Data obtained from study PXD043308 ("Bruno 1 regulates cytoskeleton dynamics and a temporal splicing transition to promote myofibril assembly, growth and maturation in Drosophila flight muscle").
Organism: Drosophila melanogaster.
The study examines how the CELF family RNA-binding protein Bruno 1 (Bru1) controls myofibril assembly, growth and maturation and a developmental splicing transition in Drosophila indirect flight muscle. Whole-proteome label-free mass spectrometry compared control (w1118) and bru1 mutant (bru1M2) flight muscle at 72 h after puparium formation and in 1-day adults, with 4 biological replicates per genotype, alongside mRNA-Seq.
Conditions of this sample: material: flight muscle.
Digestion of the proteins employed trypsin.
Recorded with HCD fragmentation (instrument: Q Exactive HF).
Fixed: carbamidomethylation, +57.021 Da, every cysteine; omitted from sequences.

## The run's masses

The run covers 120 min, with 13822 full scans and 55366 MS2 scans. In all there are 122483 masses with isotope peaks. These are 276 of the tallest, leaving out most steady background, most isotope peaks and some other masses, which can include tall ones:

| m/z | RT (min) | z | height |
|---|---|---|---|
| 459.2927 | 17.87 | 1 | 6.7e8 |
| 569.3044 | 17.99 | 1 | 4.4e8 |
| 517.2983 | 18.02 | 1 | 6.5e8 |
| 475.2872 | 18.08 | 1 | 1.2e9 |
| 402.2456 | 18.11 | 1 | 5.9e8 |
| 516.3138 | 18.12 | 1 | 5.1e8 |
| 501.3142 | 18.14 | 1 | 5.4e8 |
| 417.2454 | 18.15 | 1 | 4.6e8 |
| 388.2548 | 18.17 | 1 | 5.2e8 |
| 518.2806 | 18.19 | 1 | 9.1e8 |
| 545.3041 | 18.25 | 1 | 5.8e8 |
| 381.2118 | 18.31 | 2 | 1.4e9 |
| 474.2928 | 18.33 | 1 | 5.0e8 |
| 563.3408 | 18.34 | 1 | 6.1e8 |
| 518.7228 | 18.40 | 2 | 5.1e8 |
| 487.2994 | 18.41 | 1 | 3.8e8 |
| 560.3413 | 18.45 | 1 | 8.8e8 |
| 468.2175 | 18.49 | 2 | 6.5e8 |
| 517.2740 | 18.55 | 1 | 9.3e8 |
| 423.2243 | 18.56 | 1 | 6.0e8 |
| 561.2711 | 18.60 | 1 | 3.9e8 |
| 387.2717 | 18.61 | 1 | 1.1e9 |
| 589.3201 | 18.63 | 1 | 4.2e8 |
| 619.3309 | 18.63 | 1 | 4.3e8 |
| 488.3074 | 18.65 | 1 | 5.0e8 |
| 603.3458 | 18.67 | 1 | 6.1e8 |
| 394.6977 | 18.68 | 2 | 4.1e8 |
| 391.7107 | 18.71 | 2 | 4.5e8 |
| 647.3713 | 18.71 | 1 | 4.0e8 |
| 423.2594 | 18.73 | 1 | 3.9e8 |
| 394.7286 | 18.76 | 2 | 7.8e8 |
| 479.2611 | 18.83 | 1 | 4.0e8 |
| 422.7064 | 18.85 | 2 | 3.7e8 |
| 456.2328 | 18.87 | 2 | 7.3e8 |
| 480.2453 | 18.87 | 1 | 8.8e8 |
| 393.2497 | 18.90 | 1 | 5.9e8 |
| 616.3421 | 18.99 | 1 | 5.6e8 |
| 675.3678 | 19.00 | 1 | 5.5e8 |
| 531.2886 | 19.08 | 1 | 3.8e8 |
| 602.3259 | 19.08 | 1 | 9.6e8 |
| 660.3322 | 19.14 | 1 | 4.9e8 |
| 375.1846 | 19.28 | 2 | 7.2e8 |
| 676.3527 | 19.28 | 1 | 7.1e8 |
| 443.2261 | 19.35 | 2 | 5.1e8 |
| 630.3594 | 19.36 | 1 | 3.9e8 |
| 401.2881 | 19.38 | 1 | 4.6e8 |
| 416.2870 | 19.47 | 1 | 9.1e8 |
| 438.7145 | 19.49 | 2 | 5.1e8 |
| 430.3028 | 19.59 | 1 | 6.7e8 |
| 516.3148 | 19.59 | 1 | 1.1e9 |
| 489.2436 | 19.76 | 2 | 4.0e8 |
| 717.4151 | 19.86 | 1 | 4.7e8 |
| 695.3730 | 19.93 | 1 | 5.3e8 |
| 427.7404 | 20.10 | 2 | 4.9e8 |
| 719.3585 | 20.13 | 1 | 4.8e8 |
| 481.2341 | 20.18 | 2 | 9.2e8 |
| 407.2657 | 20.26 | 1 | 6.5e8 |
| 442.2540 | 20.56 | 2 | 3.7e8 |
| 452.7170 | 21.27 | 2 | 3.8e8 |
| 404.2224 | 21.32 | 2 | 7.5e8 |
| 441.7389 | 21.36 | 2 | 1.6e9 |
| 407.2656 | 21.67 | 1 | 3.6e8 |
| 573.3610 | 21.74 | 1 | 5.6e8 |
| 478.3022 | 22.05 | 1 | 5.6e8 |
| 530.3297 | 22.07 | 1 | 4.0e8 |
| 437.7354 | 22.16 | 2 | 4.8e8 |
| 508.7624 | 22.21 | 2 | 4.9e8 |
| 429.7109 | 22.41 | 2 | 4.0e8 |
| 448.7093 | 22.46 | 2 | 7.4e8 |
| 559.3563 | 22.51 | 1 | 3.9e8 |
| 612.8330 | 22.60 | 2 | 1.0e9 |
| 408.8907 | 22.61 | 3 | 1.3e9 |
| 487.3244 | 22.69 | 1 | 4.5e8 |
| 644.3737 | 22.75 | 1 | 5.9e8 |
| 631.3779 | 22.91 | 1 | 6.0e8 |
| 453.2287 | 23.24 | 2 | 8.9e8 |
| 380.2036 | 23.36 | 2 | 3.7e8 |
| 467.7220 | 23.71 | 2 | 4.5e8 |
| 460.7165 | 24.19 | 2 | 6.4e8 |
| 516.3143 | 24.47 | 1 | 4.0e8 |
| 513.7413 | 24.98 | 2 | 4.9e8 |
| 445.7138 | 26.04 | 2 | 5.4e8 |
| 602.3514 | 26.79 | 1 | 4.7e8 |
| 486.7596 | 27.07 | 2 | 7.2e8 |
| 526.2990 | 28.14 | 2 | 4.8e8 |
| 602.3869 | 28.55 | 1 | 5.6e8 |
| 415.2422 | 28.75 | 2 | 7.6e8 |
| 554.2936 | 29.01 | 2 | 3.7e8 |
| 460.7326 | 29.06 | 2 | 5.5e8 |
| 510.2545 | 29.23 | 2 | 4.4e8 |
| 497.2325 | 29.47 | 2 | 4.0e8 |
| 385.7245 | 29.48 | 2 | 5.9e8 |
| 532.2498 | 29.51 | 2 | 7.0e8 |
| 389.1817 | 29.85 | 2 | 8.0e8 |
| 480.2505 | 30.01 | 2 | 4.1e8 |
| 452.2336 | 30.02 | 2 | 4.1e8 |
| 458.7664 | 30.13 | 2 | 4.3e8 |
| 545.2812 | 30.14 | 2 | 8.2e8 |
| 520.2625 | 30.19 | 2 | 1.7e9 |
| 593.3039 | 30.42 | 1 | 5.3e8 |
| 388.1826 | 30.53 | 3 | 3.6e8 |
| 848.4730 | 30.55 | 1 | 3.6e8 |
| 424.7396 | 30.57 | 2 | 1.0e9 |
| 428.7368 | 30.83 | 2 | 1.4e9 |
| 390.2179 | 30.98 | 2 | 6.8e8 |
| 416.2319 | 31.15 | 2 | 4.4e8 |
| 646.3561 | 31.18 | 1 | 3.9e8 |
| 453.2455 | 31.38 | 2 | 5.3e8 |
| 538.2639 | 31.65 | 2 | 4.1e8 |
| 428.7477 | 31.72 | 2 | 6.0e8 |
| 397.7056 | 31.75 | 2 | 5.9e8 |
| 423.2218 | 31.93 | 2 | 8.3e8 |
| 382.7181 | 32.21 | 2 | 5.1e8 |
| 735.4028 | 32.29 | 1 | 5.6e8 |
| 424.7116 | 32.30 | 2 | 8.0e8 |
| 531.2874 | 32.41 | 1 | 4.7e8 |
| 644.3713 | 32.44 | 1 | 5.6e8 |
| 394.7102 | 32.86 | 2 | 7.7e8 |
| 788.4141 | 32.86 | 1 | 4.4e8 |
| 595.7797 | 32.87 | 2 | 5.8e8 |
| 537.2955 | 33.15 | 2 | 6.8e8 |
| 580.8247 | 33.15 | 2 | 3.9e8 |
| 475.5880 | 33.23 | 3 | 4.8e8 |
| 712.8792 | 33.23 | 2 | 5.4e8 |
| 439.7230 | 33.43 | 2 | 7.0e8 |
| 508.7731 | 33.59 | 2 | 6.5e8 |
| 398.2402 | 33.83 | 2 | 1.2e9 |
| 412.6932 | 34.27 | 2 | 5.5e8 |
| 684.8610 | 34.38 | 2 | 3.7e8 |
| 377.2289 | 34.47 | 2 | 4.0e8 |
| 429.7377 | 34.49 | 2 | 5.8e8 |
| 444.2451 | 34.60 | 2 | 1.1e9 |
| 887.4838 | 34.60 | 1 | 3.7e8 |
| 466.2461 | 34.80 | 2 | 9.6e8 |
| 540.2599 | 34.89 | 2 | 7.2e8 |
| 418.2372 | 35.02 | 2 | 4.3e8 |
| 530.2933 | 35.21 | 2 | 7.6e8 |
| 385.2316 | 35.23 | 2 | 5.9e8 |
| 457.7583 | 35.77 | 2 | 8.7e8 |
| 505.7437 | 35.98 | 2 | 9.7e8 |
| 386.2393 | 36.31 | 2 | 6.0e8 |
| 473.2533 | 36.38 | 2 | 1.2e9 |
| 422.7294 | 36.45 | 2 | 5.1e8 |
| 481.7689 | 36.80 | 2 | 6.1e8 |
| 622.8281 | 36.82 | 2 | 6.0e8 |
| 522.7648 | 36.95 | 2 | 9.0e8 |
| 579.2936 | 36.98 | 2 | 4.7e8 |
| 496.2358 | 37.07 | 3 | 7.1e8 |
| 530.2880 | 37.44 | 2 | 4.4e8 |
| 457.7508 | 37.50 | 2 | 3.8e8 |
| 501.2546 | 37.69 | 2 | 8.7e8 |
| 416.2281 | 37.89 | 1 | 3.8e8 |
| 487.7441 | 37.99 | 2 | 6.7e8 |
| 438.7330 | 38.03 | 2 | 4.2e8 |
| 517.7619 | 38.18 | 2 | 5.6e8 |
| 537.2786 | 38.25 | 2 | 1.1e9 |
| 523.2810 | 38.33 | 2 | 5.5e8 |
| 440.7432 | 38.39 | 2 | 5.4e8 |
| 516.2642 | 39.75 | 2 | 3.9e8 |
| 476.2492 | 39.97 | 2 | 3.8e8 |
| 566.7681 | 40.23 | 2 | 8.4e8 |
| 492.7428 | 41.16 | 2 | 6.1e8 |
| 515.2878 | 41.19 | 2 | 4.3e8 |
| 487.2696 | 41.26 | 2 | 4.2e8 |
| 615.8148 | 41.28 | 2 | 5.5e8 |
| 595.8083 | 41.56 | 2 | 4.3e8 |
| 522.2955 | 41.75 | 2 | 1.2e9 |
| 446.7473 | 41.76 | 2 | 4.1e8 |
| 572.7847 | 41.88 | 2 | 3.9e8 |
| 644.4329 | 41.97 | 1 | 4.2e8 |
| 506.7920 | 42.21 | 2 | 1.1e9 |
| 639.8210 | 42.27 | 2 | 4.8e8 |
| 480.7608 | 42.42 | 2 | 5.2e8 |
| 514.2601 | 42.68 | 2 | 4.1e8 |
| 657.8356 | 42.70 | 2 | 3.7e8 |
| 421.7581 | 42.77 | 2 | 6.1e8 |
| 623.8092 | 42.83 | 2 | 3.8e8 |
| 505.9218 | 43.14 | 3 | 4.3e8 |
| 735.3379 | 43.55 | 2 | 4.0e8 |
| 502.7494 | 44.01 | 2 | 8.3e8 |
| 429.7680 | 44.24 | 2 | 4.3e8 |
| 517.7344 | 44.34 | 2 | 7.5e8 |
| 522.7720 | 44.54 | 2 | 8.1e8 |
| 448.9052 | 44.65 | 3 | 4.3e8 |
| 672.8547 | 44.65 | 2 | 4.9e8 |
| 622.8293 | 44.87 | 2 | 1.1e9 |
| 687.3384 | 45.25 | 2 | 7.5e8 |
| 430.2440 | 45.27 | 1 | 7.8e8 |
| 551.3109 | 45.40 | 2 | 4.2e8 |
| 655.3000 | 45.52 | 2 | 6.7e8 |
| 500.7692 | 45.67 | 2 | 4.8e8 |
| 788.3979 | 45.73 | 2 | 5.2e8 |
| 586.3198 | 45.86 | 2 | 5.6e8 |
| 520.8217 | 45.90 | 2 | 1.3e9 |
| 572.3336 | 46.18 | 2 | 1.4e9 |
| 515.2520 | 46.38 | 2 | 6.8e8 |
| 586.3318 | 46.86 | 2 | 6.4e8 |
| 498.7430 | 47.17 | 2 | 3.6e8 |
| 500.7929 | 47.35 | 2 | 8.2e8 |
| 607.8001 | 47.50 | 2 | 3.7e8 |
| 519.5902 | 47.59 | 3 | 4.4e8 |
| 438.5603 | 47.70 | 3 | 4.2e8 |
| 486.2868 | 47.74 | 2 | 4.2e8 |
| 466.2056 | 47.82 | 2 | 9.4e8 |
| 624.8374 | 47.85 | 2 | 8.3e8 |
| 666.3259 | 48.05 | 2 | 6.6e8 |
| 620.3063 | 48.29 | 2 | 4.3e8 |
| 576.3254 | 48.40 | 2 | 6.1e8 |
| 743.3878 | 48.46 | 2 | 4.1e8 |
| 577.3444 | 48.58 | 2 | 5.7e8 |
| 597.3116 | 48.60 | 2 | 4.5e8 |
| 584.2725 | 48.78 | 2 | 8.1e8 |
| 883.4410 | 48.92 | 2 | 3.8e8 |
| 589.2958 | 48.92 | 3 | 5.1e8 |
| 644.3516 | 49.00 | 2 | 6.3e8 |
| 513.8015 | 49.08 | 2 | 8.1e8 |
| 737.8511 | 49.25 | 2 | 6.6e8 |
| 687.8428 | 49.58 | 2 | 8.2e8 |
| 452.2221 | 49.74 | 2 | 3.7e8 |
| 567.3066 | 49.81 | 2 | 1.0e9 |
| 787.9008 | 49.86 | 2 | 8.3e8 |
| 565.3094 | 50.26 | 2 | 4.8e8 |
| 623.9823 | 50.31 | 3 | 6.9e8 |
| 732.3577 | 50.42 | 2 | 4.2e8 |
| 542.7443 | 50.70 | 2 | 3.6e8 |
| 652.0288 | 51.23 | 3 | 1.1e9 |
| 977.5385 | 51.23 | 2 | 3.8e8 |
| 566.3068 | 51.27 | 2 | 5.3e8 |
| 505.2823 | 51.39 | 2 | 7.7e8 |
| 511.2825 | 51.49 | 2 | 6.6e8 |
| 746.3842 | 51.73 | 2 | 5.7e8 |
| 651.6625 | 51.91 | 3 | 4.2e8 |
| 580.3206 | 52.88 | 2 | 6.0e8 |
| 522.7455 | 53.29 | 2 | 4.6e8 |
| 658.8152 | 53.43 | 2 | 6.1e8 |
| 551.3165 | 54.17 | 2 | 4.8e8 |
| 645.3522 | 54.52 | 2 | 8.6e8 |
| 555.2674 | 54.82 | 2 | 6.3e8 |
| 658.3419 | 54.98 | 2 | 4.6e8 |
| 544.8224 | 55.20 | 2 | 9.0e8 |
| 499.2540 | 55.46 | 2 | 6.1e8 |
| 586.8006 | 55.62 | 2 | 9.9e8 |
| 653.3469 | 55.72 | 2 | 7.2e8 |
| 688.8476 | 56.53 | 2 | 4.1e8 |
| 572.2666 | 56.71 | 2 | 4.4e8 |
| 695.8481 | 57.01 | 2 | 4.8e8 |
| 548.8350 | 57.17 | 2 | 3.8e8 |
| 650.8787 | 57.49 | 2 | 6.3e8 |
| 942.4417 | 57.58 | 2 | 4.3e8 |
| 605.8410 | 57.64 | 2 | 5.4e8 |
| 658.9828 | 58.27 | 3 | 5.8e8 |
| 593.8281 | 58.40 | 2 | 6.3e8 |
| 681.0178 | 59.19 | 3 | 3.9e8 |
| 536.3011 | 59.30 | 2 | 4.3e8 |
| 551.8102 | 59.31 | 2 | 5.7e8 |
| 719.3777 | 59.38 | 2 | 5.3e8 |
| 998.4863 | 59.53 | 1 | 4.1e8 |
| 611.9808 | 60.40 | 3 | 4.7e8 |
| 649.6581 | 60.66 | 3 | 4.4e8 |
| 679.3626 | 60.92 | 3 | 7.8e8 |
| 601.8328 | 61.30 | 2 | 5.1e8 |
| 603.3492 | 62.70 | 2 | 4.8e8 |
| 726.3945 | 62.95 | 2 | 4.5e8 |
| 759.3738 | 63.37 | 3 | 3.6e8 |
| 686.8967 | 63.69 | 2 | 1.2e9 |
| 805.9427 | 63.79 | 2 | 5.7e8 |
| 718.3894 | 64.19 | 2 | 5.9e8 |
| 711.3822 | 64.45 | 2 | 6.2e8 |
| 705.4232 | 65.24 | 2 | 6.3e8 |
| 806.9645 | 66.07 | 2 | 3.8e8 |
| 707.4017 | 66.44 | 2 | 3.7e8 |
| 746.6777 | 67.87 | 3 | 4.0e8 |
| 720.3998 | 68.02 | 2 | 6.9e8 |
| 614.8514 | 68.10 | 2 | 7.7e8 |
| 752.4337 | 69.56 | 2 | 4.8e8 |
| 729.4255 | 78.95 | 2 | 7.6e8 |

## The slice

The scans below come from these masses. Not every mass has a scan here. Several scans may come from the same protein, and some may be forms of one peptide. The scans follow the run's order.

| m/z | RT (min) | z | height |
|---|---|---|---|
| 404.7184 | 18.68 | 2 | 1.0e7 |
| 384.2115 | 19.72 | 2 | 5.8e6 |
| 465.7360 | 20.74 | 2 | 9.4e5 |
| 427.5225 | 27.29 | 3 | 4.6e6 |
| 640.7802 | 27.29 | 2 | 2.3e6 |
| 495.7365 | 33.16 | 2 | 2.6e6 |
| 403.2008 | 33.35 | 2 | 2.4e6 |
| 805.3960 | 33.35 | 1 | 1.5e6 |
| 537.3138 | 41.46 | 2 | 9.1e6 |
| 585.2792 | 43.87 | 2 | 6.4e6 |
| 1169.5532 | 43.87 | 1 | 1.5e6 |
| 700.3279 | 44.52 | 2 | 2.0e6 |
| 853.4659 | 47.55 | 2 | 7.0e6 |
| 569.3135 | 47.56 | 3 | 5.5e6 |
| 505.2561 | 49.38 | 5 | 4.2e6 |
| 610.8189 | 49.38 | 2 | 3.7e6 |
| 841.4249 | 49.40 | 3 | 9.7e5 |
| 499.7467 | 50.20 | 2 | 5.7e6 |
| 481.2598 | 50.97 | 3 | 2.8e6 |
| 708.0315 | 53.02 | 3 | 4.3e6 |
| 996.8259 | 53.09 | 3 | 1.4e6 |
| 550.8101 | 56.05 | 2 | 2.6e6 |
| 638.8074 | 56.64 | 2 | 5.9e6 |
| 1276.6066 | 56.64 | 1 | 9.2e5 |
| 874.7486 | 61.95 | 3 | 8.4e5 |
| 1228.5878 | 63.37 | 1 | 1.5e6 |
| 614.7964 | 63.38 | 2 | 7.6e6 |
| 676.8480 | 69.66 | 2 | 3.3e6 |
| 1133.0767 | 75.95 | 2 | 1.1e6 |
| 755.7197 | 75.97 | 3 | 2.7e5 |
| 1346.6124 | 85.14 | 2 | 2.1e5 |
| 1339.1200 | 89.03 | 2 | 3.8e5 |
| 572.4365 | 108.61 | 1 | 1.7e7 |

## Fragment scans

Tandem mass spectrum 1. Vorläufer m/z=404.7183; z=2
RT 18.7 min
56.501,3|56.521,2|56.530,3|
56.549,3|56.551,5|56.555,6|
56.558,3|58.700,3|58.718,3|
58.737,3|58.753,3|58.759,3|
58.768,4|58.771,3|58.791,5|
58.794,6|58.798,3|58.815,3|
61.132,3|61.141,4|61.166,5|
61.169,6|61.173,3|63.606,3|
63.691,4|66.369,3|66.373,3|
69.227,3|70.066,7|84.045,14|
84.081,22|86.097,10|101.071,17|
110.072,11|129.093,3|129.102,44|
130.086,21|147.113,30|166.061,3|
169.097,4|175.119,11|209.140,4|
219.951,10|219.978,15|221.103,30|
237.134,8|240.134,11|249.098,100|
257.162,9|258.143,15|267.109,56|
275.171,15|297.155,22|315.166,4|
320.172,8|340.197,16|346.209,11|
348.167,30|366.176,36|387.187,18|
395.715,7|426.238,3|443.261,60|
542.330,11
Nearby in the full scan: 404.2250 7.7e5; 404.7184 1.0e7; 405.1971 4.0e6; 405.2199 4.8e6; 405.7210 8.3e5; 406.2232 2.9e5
Explained peaks: 147.113 (y1); 275.171 (y2); 346.209 (y3); 443.261 (y4); 542.330 (y5); 340.197 (y6 2+); 267.109 (b2); 366.176 (b3); 129.102 (y1-H2O); 130.086 (y1-NH3); 257.162 (y2-H2O); 258.143 (y2-NH3); 426.238 (y4-NH3); 249.098 (b2-H2O); 348.167 (b3-H2O); 395.715 (parent-H2O 2+); 169.097 (internal-PA); 209.140 (internal-HV-CO); 237.134 (internal-HV); 297.155 (internal-PAQ); 70.066 (imm P); 84.045 (imm E-H2O); 84.081 (imm K-NH3); 101.071 (imm Q); 110.072 (imm H)
Leading candidate: EHVPAQK [confident]

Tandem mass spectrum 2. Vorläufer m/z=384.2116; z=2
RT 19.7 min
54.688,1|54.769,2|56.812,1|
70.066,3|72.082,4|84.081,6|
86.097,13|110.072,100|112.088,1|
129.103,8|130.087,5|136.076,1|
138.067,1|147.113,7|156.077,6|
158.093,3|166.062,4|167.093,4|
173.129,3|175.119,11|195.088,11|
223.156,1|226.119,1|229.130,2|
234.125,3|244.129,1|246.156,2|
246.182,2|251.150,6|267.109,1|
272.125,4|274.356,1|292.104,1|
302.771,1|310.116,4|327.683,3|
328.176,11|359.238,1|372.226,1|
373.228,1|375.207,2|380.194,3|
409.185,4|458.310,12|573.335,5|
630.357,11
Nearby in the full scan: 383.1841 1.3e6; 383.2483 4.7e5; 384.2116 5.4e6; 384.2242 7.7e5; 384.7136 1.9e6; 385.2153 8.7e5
Explained peaks: 175.119 (y1); 246.156 (y2); 359.238 (y3); 458.310 (y4); 573.335 (y5); 630.357 (y6); 195.088 (b2); 310.116 (b3); 409.185 (b4); 158.093 (y1-NH3); 229.130 (y2-NH3); 292.104 (b3-H2O); 167.093 (a2); 375.207 (parent-H2O 2+); 272.125 (internal-GDV); 72.082 (imm V); 86.097 (imm L/I); 110.072 (imm H); 112.088 (imm R-NH3)
Leading candidate: HGDVIAR [confident]

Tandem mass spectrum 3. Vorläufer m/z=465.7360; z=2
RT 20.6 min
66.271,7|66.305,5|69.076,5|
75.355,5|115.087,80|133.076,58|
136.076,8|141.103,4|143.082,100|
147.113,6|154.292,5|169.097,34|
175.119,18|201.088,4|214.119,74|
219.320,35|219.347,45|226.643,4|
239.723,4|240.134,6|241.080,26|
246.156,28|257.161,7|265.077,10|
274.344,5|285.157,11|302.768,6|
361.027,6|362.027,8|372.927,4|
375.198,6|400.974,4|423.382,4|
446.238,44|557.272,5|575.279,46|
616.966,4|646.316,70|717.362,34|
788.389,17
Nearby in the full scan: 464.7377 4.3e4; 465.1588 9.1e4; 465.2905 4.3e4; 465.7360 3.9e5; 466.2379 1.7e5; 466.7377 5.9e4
Explained peaks: 175.119 (y1); 246.156 (y2); 375.198 (y3); 446.238 (y4); 575.279 (y5); 646.316 (y6); 717.362 (y7); 788.389 (y8); 143.082 (b2); 214.119 (b3); 285.157 (b4); 557.272 (y5-H2O); 115.087 (a2); 257.161 (a4); 201.088 (internal-AE)
Leading candidate: AAAAAEAEAR [confident]

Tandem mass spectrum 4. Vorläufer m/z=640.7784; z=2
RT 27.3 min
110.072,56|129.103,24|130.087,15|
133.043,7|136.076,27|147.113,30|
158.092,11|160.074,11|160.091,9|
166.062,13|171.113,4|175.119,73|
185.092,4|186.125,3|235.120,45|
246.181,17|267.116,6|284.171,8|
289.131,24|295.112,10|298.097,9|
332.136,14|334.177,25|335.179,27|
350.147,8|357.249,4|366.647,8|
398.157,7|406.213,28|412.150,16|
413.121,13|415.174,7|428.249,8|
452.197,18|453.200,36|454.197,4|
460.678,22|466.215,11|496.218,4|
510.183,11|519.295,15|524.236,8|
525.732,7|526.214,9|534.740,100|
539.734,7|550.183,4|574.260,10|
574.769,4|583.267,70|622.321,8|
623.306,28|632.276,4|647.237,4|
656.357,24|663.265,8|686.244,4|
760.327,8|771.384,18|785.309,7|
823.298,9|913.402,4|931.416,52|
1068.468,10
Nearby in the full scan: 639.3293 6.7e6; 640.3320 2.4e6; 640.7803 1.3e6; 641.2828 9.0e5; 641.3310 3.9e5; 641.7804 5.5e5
Explained peaks: 147.113 (y1); 246.181 (y2); 406.213 (y3); 519.295 (y4); 656.357 (y5); 771.384 (y6); 931.416 (y7); 466.215 (y7 2+); 1068.468 (y8); 534.740 (y8 2+); 583.267 (y9 2+); 350.147 (b3); 510.183 (b4); 129.103 (y1-H2O); 130.087 (y1-NH3); 913.402 (y7-H2O); 525.732 (y8-H2O 2+); 574.260 (y9-H2O 2+); 332.136 (b3-H2O); 185.092 (a2); 235.120 (internal-PH); 298.097 (internal-HC); 550.183 (internal-HCDH); 647.237 (internal-PHCDH); 110.072 (imm H); 133.043 (imm C(cam))
Leading candidate: DPHCDHLCVK [confident]

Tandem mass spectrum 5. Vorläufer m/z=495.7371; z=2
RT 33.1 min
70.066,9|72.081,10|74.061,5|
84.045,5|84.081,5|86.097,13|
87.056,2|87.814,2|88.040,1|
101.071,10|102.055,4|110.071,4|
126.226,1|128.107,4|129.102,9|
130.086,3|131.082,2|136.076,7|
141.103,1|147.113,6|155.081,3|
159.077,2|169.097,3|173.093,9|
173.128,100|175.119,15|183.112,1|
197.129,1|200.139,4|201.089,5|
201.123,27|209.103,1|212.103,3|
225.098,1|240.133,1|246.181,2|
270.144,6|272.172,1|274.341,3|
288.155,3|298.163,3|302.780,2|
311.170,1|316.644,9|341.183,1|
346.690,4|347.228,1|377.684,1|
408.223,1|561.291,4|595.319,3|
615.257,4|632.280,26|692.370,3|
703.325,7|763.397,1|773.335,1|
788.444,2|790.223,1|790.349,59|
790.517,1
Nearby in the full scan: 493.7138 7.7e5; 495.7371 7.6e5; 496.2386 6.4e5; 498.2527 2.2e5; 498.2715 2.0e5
Explained peaks: 175.119 (y1); 632.280 (y5); 316.644 (y5 2+); 703.325 (y6); 790.349 (y7); 201.123 (b2); 288.155 (b3); 615.257 (y5-NH3); 183.112 (b2-H2O); 270.144 (b3-H2O); 341.183 (b4-H2O); 74.061 (a1); 173.128 (a2); 131.082 (internal-SA-CO); 141.103 (internal-AP-CO); 159.077 (internal-SA); 169.097 (internal-AP); 212.103 (internal-PN); 70.066 (imm P); 72.081 (imm V); 87.056 (imm N); 88.040 (imm D)
Leading candidate: TVSAPNMDR [confident]

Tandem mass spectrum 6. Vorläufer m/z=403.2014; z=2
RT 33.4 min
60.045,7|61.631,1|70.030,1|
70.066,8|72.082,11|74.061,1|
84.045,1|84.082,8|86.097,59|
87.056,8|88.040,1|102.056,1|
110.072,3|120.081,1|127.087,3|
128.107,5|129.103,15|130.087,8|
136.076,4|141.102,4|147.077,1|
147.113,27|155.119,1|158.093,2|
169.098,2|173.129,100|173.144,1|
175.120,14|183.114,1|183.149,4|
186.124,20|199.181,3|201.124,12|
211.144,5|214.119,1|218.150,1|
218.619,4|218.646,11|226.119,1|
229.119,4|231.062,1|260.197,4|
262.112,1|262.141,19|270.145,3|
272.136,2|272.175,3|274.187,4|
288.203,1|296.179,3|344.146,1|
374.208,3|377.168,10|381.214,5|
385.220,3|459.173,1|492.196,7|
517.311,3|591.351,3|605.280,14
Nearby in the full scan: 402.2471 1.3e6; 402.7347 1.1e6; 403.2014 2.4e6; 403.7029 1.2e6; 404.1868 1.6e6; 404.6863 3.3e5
Explained peaks: 147.113 (y1); 262.141 (y2); 377.168 (y3); 492.196 (y4); 605.280 (y5); 201.124 (b2); 129.103 (y1-H2O); 130.087 (y1-NH3); 183.114 (b2-H2O); 60.045 (a1); 173.129 (a2); 229.119 (internal-LD); 231.062 (internal-DD); 344.146 (internal-LDD); 459.173 (internal-LDDD); 84.082 (imm K-NH3); 86.097 (imm L/I); 88.040 (imm D)
Leading candidate: SILDDDK [confident]

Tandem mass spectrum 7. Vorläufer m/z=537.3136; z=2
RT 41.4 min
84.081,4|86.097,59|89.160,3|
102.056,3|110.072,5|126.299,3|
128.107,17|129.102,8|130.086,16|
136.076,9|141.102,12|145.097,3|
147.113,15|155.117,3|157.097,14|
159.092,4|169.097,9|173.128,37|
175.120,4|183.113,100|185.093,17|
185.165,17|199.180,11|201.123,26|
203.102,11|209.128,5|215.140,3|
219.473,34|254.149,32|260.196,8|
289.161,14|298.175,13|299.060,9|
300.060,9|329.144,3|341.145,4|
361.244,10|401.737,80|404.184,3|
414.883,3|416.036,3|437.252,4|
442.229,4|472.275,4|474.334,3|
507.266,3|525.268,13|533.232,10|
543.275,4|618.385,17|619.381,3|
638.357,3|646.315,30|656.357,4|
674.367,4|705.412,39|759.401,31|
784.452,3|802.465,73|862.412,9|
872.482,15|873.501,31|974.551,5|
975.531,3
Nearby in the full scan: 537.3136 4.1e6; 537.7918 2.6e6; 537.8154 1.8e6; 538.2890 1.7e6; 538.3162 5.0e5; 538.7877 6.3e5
Explained peaks: 147.113 (y1); 260.196 (y2); 361.244 (y3); 618.385 (y6); 705.412 (y7); 802.465 (y8); 401.737 (y8 2+); 873.501 (y9); 437.252 (y9 2+); 974.551 (y10); 201.123 (b2); 129.102 (y1-H2O); 130.086 (y1-NH3); 784.452 (y8-H2O); 183.113 (b2-H2O); 254.149 (b3-H2O); 173.128 (a2); 141.102 (internal-AP-CO); 157.097 (internal-PS-CO); 169.097 (internal-AP); 185.093 (internal-PS); 215.140 (internal-IT); 329.144 (internal-PSGS); 442.229 (internal-PSGSI); 543.275 (internal-PSGSIT); 84.081 (imm K-NH3); 86.097 (imm L/I)
Leading candidate: VTAPSGSITIK [confident]

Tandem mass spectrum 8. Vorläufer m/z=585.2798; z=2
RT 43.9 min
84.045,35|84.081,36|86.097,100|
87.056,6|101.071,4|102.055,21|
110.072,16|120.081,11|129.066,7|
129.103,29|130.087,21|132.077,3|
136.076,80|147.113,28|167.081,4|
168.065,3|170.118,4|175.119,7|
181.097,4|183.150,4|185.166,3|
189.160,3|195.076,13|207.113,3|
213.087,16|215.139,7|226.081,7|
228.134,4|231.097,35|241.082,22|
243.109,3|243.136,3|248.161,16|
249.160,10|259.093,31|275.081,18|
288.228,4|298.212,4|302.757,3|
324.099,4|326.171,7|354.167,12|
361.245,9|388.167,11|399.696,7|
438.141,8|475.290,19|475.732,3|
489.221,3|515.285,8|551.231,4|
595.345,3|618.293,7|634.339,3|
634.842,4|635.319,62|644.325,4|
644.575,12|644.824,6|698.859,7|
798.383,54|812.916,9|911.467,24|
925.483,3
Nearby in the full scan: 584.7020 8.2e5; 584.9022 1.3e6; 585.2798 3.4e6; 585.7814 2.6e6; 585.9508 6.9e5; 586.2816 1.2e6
Explained peaks: 147.113 (y1); 248.161 (y2); 361.245 (y3); 475.290 (y4); 635.319 (y5); 798.383 (y6); 399.696 (y6 2+); 911.467 (y7); 259.093 (b2); 129.103 (y1-H2O); 130.087 (y1-NH3); 618.293 (y5-NH3); 241.082 (b2-H2O); 354.167 (b3-H2O); 102.055 (a1); 231.097 (a2); 215.139 (internal-LT); 228.134 (internal-NL); 243.136 (internal-EL); 275.081 (internal-CN); 324.099 (internal-YC); 388.167 (internal-CNL); 551.231 (internal-LYCN); 84.045 (imm E-H2O); 84.081 (imm K-NH3); 86.097 (imm L/I); 87.056 (imm N); 136.076 (imm Y)
Leading candidate: EELYCNLTK [confident]

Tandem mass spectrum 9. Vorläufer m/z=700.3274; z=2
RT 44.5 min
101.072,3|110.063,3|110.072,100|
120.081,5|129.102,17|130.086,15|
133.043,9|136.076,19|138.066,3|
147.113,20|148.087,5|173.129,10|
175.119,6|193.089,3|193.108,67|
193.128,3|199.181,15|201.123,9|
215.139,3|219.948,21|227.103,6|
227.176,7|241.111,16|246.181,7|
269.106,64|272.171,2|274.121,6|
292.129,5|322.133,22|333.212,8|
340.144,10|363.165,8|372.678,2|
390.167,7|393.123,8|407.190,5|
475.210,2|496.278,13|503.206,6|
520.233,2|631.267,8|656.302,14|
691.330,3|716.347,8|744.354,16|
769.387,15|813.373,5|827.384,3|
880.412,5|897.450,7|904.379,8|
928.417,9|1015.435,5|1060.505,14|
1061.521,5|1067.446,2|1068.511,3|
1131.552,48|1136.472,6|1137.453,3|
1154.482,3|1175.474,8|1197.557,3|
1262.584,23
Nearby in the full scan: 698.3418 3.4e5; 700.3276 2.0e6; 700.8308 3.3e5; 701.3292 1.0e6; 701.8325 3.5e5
Explained peaks: 147.113 (y1); 246.181 (y2); 333.212 (y3); 496.278 (y4); 656.302 (y5); 769.387 (y6); 897.450 (y7); 1060.505 (y8); 1131.552 (y9); 1262.584 (y10); 269.106 (b2); 340.144 (b3); 503.206 (b4); 631.267 (b5); 744.354 (b6); 372.678 (b6 2+); 904.379 (b7); 1067.446 (b8); 1154.482 (b9); 129.102 (y1-H2O); 130.086 (y1-NH3); 880.412 (y7-NH3); 322.133 (b3-H2O); 1136.472 (b9-H2O); 1137.453 (b9-NH3); 241.111 (a2); 475.210 (a4); 691.330 (parent-H2O 2+); 274.121 (internal-LC); 292.129 (internal-YQ); 363.165 (internal-AYQ); 101.072 (imm Q); 110.072 (imm H); 133.043 (imm C(cam)); 136.076 (imm Y)
Leading candidate: HMAYQLCYSVK [confident]

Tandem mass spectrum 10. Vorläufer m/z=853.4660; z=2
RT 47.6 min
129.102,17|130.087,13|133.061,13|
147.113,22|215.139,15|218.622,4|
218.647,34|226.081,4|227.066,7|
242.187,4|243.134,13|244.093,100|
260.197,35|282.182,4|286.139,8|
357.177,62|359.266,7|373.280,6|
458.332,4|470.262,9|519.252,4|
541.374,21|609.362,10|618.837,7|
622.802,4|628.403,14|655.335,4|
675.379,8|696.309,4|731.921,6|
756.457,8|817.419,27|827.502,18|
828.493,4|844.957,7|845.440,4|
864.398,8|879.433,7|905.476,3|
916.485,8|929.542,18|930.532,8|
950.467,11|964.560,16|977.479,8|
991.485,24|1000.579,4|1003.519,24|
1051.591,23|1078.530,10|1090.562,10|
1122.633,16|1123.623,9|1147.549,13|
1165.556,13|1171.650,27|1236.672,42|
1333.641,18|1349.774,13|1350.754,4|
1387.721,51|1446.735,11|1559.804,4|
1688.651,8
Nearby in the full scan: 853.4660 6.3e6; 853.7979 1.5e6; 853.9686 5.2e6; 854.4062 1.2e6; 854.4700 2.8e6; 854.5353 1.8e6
Explained peaks: 147.113 (y1); 260.197 (y2); 373.280 (y3); 541.374 (y5); 628.403 (y6); 756.457 (y7); 827.502 (y8); 964.560 (y9); 1051.591 (y10); 1122.633 (y11); 1236.672 (y12); 618.837 (y12 2+); 1349.774 (y13); 675.379 (y13 2+); 731.921 (y14 2+); 244.093 (b2); 357.177 (b3); 470.262 (b4); 655.335 (b6); 879.433 (b8); 950.467 (b9); 1078.530 (b10); 1165.556 (b11); 1333.641 (b13); 1446.735 (b14); 1559.804 (b15); 129.102 (y1-H2O); 130.087 (y1-NH3); 242.187 (y2-H2O); 226.081 (b2-H2O); 227.066 (b2-NH3); 1147.549 (b11-H2O); 622.802 (b12-H2O 2+); 844.957 (parent-NH3 2+); 282.182 (internal-PAI)
Leading candidate: DQLINASHAQSPAILK [confident]

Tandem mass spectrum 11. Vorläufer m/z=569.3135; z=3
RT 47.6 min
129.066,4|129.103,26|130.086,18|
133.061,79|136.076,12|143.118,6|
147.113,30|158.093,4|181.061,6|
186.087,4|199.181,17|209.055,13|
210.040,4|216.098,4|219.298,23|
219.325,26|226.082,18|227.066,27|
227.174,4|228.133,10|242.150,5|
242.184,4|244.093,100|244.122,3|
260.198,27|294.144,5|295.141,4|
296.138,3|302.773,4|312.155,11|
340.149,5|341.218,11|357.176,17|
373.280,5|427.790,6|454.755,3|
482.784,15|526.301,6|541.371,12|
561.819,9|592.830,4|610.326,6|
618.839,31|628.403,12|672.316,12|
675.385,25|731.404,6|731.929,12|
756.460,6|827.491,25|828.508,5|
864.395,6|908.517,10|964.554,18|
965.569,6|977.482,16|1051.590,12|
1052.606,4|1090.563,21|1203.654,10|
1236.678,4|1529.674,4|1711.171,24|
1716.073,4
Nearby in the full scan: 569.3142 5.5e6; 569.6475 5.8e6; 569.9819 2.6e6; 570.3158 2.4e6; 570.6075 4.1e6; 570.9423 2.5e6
The same neutral mass as scan 10, at another charge and at about the same time. Shared peaks include that scan's y7, y8, y9, y10, y12, y12 2+, y13 2+ and y14 2+.
Explained peaks: 147.113 (y1); 260.198 (y2); 373.280 (y3); 541.371 (y5); 628.403 (y6); 756.460 (y7); 827.491 (y8); 964.554 (y9); 482.784 (y9 2+); 1051.590 (y10); 526.301 (y10 2+); 561.819 (y11 2+); 1236.678 (y12); 618.839 (y12 2+); 675.385 (y13 2+); 731.929 (y14 2+); 244.093 (b2); 357.176 (b3); 129.103 (y1-H2O); 130.086 (y1-NH3); 610.326 (y12-NH3 2+); 226.082 (b2-H2O); 227.066 (b2-NH3); 340.149 (b3-NH3); 216.098 (a2); 158.093 (internal-NA-CO); 186.087 (internal-NA); 199.181 (internal-LI-CO); 227.174 (internal-LI); 228.133 (internal-IN); 242.150 (internal-QL); 296.138 (internal-ASH); 341.218 (internal-LIN)
Leading candidate: DQLINASHAQSPAILK [confident]

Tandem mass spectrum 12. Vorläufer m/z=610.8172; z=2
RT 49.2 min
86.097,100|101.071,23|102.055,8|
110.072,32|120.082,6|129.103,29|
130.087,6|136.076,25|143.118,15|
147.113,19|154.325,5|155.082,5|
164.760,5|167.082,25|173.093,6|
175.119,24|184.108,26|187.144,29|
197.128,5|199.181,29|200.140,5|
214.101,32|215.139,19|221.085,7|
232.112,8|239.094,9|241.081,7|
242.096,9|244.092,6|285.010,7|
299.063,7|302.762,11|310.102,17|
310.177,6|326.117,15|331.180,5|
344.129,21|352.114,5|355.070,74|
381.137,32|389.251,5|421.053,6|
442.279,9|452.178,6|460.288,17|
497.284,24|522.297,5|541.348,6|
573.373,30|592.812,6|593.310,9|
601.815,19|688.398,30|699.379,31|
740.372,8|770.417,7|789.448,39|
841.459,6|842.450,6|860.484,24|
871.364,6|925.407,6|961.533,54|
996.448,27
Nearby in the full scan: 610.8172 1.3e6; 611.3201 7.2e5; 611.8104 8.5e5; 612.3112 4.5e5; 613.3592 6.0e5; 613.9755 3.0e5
Explained peaks: 175.119 (y1); 389.251 (y3); 460.288 (y4); 573.373 (y5); 688.398 (y6); 789.448 (y7); 860.484 (y8); 961.533 (y9); 442.279 (y4-H2O); 242.096 (b2-H2O); 344.129 (b3-NH3); 101.071 (a1); 232.112 (a2); 601.815 (parent-H2O 2+); 86.097 (imm L/I)
Leading candidate: QMTATDLATLR [confident]

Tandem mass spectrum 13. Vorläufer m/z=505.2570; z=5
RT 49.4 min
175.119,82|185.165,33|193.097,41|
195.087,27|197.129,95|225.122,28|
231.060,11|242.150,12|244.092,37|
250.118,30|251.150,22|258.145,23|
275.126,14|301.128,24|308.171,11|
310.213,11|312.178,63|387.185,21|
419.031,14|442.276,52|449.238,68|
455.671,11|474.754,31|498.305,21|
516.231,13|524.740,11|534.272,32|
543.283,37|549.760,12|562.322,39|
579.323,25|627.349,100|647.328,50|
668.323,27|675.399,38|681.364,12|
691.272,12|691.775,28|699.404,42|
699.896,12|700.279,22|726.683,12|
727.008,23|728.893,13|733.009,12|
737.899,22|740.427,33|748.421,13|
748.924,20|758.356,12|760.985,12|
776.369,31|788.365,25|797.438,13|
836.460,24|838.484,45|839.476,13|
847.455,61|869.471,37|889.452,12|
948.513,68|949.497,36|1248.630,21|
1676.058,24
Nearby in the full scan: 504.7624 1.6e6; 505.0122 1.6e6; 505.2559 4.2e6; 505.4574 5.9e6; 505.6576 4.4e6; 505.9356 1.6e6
Explained peaks: 175.119 (y1); 312.178 (y2); 449.238 (y3); 225.122 (y3 2+); 562.322 (y4); 675.399 (y5); 847.455 (y7); 948.513 (y8); 474.754 (y8 2+); 543.283 (y9 2+); 1248.630 (y10); 681.364 (y11 2+); 737.899 (y12 2+); 197.129 (b2); 310.213 (b3); 668.323 (b6); 524.740 (b10 2+); 728.893 (y12-H2O 2+); 516.231 (b10-NH3 2+); 195.087 (internal-GH); 231.060 (internal-DD); 242.150 (internal-IQ); 244.092 (internal-QD); 251.150 (internal-HL); 275.126 (internal-HH); 301.128 (internal-YH); 308.171 (internal-GHL); 387.185 (internal-TGDI)
Leading candidate: PVIQDDADGHLIYHTGDILHHR [confident]

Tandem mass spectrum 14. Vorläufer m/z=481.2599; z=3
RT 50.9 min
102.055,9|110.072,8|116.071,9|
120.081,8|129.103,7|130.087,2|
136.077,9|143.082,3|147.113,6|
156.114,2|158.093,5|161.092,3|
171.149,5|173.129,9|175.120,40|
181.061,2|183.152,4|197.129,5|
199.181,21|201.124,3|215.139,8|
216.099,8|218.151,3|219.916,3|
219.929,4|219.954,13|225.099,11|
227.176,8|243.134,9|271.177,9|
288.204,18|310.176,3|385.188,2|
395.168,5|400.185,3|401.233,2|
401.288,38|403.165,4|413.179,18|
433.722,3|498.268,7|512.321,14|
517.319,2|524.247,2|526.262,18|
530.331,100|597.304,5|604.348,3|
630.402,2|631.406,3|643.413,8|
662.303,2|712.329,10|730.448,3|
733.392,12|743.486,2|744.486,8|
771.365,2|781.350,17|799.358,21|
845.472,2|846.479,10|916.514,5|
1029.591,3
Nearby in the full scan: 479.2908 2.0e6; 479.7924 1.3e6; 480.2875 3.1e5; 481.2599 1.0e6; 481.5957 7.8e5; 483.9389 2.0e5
Explained peaks: 175.120 (y1); 288.204 (y2); 401.288 (y3); 530.331 (y4); 643.413 (y5); 730.448 (y6); 845.472 (y7); 916.514 (y8); 1029.591 (y9); 413.179 (b4); 526.262 (b5); 597.304 (b6); 712.329 (b7); 799.358 (b8); 400.185 (b8 2+); 158.093 (y1-NH3); 271.177 (y2-NH3); 512.321 (y4-H2O); 395.168 (b4-H2O); 781.350 (b8-H2O); 161.092 (a2); 498.268 (a5); 771.365 (a8); 173.129 (internal-SI-CO); 199.181 (internal-LL-CO); 201.124 (internal-SI); 215.139 (internal-IE-CO); 225.099 (internal-SH); 227.176 (internal-LL); 243.134 (internal-IE); 102.055 (imm E); 110.072 (imm H)
Leading candidate: STSHIADSIELLR [confident]

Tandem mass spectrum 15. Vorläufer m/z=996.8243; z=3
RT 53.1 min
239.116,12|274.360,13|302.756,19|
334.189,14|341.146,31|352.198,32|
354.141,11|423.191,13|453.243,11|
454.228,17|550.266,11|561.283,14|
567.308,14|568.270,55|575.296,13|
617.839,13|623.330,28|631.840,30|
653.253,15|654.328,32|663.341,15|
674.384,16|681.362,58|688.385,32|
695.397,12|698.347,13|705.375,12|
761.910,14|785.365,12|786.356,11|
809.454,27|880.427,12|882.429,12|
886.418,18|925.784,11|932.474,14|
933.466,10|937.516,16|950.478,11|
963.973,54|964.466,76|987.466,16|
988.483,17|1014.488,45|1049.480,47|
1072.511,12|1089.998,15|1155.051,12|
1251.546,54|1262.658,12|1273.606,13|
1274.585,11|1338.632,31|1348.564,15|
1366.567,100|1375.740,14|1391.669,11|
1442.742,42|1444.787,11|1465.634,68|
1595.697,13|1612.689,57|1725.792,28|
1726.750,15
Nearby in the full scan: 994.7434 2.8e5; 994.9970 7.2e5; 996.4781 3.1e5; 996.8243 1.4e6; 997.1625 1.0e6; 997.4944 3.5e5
Explained peaks: 561.283 (y4); 698.347 (y5); 785.365 (y6); 886.418 (y7); 1049.480 (y8); 1251.546 (y10); 1366.567 (y11); 1465.634 (y12); 1612.689 (y13); 1725.792 (y14); 1089.998 (y18 2+); 352.198 (b3); 453.243 (b4); 568.270 (b5); 681.362 (b6); 809.454 (b7); 575.296 (b10 2+); 1262.658 (b11); 631.840 (b11 2+); 1375.740 (b12); 688.385 (b12 2+); 761.910 (b13 2+); 1348.564 (y11-H2O); 1595.697 (y13-NH3); 334.189 (b3-H2O); 550.266 (b5-H2O); 663.341 (b6-H2O); 623.330 (b11-NH3 2+); 239.116 (internal-TH); 341.146 (internal-PEN); 354.141 (internal-HTD); 454.228 (internal-PENI)
Leading candidate: LTHTDLKPENILFVDSDYTSHYNHK as its M+1 isotope [confident]

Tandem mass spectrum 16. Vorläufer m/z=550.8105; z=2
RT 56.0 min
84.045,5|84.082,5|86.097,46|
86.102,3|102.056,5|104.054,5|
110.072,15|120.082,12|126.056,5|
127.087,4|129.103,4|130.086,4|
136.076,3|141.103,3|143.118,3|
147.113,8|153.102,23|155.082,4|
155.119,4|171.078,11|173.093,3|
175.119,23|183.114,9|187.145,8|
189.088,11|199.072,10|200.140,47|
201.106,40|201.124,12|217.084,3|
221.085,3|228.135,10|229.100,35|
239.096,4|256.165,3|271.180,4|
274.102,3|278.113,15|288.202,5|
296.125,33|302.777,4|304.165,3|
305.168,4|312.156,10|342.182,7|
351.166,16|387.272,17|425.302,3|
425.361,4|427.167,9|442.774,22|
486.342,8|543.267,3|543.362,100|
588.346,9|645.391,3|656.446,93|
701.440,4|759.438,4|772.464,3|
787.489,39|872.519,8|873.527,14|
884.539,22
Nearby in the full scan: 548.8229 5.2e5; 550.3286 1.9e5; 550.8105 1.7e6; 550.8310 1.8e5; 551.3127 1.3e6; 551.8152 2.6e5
Explained peaks: 175.119 (y1); 288.202 (y2); 387.272 (y3); 486.342 (y4); 543.362 (y5); 656.446 (y6); 787.489 (y7); 884.539 (y8); 442.774 (y8 2+); 217.084 (b2); 271.180 (y2-NH3); 199.072 (b2-H2O); 296.125 (b3-H2O); 427.167 (b4-H2O); 102.056 (a1); 189.088 (a2); 201.106 (internal-PM-CO); 229.100 (internal-PM); 256.165 (internal-GVV); 84.045 (imm E-H2O); 86.097 (imm L/I); 104.054 (imm M)
Leading candidate: ESPMLGVVLR [confident]

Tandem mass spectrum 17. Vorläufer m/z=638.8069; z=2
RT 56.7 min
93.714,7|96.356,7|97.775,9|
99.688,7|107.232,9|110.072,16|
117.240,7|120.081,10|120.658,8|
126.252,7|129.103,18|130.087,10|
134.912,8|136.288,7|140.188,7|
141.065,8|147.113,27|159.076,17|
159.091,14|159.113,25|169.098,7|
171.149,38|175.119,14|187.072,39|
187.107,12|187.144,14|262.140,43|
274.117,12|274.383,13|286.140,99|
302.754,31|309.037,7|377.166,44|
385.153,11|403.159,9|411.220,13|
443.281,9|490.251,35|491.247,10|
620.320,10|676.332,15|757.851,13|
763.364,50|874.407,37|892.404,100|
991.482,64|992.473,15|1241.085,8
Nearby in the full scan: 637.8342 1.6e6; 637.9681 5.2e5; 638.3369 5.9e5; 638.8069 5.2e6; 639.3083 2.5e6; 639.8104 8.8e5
Explained peaks: 147.113 (y1); 262.140 (y2); 377.166 (y3); 490.251 (y4); 676.332 (y5); 763.364 (y6); 892.404 (y7); 991.482 (y8); 187.072 (b2); 286.140 (b3); 129.103 (y1-H2O); 130.087 (y1-NH3); 159.076 (a2); 274.117 (internal-SW); 385.153 (internal-ESW-H2O); 403.159 (internal-ESW); 159.091 (imm W)
Leading candidate: ADVVESWIDDK [confident]

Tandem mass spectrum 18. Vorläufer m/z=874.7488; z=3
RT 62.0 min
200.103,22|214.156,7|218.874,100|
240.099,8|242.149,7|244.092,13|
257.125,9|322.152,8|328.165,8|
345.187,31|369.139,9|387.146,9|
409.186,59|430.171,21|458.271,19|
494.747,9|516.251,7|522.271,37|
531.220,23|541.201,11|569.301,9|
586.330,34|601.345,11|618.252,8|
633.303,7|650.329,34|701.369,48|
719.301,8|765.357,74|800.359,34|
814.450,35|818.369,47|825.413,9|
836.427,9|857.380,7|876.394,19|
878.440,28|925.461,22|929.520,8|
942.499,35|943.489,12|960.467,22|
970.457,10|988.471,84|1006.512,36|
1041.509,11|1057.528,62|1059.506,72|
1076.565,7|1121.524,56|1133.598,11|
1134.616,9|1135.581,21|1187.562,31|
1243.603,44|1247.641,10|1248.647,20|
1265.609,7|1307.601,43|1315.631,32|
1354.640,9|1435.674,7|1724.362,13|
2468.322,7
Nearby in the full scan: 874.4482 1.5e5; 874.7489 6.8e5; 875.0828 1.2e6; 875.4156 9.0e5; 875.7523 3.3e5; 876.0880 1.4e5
Explained peaks: 322.152 (y2); 409.186 (y3); 522.271 (y4); 650.329 (y5); 765.357 (y6); 878.440 (y7); 1006.512 (y8); 1121.524 (y9); 1307.601 (y10); 1435.674 (y11); 531.220 (b4); 618.252 (b5); 719.301 (b6); 818.369 (b7); 988.471 (b9); 494.747 (b9 2+); 1059.506 (b10); 1187.562 (b11); 1315.631 (b12); 345.187 (y3-CH4SO); 458.271 (y4-CH4SO); 586.330 (y5-CH4SO); 633.303 (y5-NH3); 942.499 (y8-CH4SO); 1057.528 (y9-CH4SO); 1243.603 (y10-CH4SO); 800.359 (b7-H2O); 857.380 (b8-H2O); 970.457 (b9-H2O); 1041.509 (b10-H2O); 200.103 (internal-AQ); 214.156 (internal-QL-CO); 242.149 (internal-QL); 244.092 (internal-DQ); 257.125 (internal-QQ); 430.171 (internal-QWD)
Leading candidate: YTEHSTVGLAQQWDQLDQLSM(+15.99)R [confident]

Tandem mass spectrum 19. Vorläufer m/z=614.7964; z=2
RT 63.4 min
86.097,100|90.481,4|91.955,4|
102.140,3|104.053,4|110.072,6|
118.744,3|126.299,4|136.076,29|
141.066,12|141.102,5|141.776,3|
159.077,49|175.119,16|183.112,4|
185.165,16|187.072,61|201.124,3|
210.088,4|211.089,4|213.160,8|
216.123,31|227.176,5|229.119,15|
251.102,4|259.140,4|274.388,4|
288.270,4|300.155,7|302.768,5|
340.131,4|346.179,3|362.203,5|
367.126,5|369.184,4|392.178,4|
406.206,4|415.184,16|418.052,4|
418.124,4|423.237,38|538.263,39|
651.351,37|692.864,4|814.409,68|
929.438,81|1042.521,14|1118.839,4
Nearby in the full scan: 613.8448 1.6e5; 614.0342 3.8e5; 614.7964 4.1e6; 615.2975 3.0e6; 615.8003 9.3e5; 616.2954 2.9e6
Explained peaks: 175.119 (y1); 423.237 (y3); 538.263 (y4); 651.351 (y5); 814.409 (y6); 929.438 (y7); 1042.521 (y8); 187.072 (b2); 300.155 (b3); 415.184 (b4); 259.140 (y2-NH3); 406.206 (y3-NH3); 159.077 (a2); 201.124 (internal-LD-CO); 229.119 (internal-LD); 86.097 (imm L/I); 136.076 (imm Y)
Leading candidate: DALDYIDFTR [confident]

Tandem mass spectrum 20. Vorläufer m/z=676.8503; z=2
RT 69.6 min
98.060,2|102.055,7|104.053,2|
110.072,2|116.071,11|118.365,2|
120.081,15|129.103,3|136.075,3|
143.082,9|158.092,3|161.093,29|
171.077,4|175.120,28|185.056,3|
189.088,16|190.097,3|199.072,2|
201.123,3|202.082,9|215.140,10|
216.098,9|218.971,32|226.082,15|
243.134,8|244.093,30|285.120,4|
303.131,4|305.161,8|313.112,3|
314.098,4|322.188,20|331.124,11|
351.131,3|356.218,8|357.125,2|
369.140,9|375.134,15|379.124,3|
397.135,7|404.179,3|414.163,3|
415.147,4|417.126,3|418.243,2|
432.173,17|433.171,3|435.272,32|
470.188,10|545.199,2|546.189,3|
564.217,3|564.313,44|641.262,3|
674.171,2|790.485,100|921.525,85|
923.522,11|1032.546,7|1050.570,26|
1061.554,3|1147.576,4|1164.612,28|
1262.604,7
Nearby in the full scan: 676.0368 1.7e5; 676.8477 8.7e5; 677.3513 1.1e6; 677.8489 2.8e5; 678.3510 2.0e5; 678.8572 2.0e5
Explained peaks: 175.120 (y1); 322.188 (y2); 435.272 (y3); 564.313 (y4); 790.485 (y6); 921.525 (y7); 1050.570 (y8); 1164.612 (y9); 189.088 (b2); 303.131 (b3); 432.173 (b4); 158.092 (y1-NH3); 305.161 (y2-NH3); 418.243 (y3-NH3); 1147.576 (y9-NH3); 171.077 (b2-H2O); 285.120 (b3-H2O); 414.163 (b4-H2O); 415.147 (b4-NH3); 545.199 (b5-H2O); 546.189 (b5-NH3); 161.093 (a2); 404.179 (a4); 202.082 (internal-SN); 215.140 (internal-LE-CO); 216.098 (internal-NE-CO); 226.082 (internal-NE-H2O); 243.134 (internal-LE); 244.093 (internal-NE); 331.124 (internal-SNE); 356.218 (internal-LLE); 357.125 (internal-NEM-H2O); 375.134 (internal-NEM); 102.055 (imm E); 104.053 (imm M); 120.081 (imm F)
Leading candidate: TSNEMLLEIFR [confident]

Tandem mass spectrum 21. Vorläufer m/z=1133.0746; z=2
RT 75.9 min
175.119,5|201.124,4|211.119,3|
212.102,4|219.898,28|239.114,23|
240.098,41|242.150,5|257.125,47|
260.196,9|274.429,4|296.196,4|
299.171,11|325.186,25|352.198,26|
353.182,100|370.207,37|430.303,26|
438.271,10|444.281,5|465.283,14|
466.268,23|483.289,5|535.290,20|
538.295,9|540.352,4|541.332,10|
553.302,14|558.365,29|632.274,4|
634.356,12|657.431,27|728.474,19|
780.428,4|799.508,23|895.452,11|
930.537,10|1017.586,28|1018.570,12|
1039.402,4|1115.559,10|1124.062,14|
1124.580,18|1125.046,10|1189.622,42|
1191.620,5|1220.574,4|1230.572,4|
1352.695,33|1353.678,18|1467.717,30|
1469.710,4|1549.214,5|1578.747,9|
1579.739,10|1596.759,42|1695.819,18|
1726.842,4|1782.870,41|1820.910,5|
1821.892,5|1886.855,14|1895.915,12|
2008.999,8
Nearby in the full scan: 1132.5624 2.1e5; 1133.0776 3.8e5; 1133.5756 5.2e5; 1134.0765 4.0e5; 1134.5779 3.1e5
Explained peaks: 260.196 (y2); 430.303 (y4); 558.365 (y5); 657.431 (y6); 728.474 (y7); 799.508 (y8); 930.537 (y9); 1017.586 (y10); 1189.622 (y12); 1352.695 (y13); 1467.717 (y14); 1596.759 (y15); 1695.819 (y16); 1782.870 (y17); 1895.915 (y18); 2008.999 (y19); 257.125 (b2); 370.207 (b3); 483.289 (b4); 541.332 (y5-NH3); 1578.747 (y15-H2O); 1579.739 (y15-NH3); 239.114 (b2-H2O); 240.098 (b2-NH3); 352.198 (b3-H2O); 353.182 (b3-NH3); 465.283 (b4-H2O); 466.268 (b4-NH3); 553.302 (b5-NH3); 780.428 (b7-H2O); 895.452 (b8-H2O); 1115.559 (b10-H2O); 1230.572 (b11-H2O); 1124.062 (parent-H2O 2+); 1124.580 (parent-NH3 2+); 201.124 (internal-LS); 242.150 (internal-QL); 299.171 (internal-AVQ)
Leading candidate: QQLLSVEDYGDSMAAVQGLLK [confident]

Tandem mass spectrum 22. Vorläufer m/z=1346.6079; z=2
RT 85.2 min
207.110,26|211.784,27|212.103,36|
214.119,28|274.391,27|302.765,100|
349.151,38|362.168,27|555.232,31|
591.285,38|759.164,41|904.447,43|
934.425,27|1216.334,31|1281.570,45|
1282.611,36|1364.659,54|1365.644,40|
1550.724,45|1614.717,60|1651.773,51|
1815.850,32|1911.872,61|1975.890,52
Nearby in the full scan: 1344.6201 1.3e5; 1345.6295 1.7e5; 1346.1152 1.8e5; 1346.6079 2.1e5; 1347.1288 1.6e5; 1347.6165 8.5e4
Explained peaks: 591.285 (y4); 904.447 (y7); 1281.570 (y10); 1614.717 (y12); 1975.890 (y15); 349.151 (b3); 1550.724 (y12-CH4SO); 1651.773 (y13-CH4SO); 1911.872 (y15-CH4SO); 207.110 (a2); 362.168 (internal-PYT)
Leading candidate: SFNVGPN(+0.98)PYTWFTM(+15.99)EALEETWR [leaning] / SFNVGPNPYTWFTM(+15.99)EALEETWR as its M+1 isotope [doubtful]

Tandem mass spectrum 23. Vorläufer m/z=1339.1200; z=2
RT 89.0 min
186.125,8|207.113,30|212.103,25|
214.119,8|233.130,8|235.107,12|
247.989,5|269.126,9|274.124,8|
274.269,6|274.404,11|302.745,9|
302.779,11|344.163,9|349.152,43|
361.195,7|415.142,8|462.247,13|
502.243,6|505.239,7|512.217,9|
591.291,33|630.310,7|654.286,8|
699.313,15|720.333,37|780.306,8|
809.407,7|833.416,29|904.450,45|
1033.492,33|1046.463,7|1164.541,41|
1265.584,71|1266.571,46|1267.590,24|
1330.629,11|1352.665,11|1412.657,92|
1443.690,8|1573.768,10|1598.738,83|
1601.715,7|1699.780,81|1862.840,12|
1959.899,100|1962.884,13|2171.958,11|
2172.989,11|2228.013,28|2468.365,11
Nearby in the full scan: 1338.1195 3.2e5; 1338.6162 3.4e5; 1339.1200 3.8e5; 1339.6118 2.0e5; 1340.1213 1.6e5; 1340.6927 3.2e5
Explained peaks: 361.195 (y2); 462.247 (y3); 591.291 (y4); 720.333 (y5); 833.416 (y6); 904.450 (y7); 1033.492 (y8); 1164.541 (y9); 1265.584 (y10); 1412.657 (y11); 1598.738 (y12); 1699.780 (y13); 1862.840 (y14); 1959.899 (y15); 2228.013 (y18); 235.107 (b2); 349.152 (b3); 505.239 (b5); 699.313 (b7-NH3); 207.113 (a2); 186.125 (internal-NV-CO); 212.103 (internal-PN); 214.119 (internal-NV); 269.126 (internal-GPN)
Leading candidate: SFNVGPNPYTWFTMEALEETWR as its M+2 isotope [confident]

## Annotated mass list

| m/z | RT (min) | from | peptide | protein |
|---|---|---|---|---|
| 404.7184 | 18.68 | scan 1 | EHVPAQK | Doa (or a close relative) |
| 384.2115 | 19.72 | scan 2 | HGDVIAR | alpha-Spec |
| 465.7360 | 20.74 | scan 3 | AAAAAEAEAR | Doa (or a close relative) |
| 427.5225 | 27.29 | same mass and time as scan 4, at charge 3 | DPHCDHLCVK | Doa (or a close relative) |
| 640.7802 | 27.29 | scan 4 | DPHCDHLCVK | Doa (or a close relative) |
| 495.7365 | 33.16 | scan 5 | TVSAPNMDR | Doa (or a close relative) |
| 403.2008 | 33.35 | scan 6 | SILDDDK | Doa (or a close relative) |
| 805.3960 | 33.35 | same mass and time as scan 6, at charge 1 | SILDDDK | Doa (or a close relative) |
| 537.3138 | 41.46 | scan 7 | VTAPSGSITIK | Doa (or a close relative) |
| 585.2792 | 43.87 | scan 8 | EELYCNLTK | alpha-Spec |
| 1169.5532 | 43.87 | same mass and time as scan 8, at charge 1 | EELYCNLTK | alpha-Spec |
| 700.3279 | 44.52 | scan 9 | HMAYQLCYSVK | Doa (or a close relative) |
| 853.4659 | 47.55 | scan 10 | DQLINASHAQSPAILK | alpha-Spec |
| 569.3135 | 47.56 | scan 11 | DQLINASHAQSPAILK | alpha-Spec |
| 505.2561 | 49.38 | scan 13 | PVIQDDADGHLIYHTGDILHHR | Doa (or a close relative) |
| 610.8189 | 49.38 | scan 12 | QMTATDLATLR | Doa (or a close relative) |
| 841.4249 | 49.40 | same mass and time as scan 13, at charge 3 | PVIQDDADGHLIYHTGDILHHR | Doa (or a close relative) |
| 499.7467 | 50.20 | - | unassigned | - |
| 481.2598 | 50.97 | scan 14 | STSHIADSIELLR | Doa (or a close relative) |
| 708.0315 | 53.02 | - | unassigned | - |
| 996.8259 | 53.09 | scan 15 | LTHTDLKPENILFVDSDYTSHYNHK as its M+1 isotope | Doa (or a close relative) |
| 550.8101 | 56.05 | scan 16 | ESPMLGVVLR | Doa (or a close relative) |
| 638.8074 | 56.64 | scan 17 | ADVVESWIDDK | alpha-Spec |
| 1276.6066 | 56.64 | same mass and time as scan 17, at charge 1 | ADVVESWIDDK | alpha-Spec |
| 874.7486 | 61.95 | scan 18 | YTEHSTVGLAQQWDQLDQLSM(+15.99)R | alpha-Spec |
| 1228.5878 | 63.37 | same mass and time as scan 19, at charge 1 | DALDYIDFTR | alpha-Spec |
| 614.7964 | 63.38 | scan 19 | DALDYIDFTR | alpha-Spec |
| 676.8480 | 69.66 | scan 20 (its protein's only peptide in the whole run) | TSNEMLLEIFR | Akh (rests on one peptide) |
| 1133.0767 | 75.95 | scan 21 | QQLLSVEDYGDSMAAVQGLLK | alpha-Spec |
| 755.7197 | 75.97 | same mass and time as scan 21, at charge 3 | QQLLSVEDYGDSMAAVQGLLK | alpha-Spec |
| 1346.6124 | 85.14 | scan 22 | SFNVGPN(+0.98)PYTWFTM(+15.99)EALEETWR (uncertain) | alpha-Spec |
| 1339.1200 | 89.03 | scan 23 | SFNVGPNPYTWFTMEALEETWR as its M+2 isotope | alpha-Spec |
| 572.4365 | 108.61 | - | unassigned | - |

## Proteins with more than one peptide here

- Scans 1, 3, 4, 5, 6, 7, 9, 12, 13, 14, 15 and 16: 12 peptides of Isoform P of Serine/threonine-protein kinase Doa (Doa, P49762-4). These scans cover residues 42-62, 191-203, 292-300, 376-386, 389-398, 409-415, 429-435, 1670-1691, 1747-1756, 1797-1807 and 1814-1838 of its 2045 residues. Each could also come from a close relative.
- Scans 2, 8, 10, 11, 17, 18, 19, 21, 22 and 23: 8 peptides of Spectrin alpha chain (alpha-Spec, P13395). These scans cover residues 1838-1858, 1933-1943, 1989-2004, 2006-2012, 2107-2128, 2224-2245, 2369-2377 and 2401-2410 of its 2415 residues.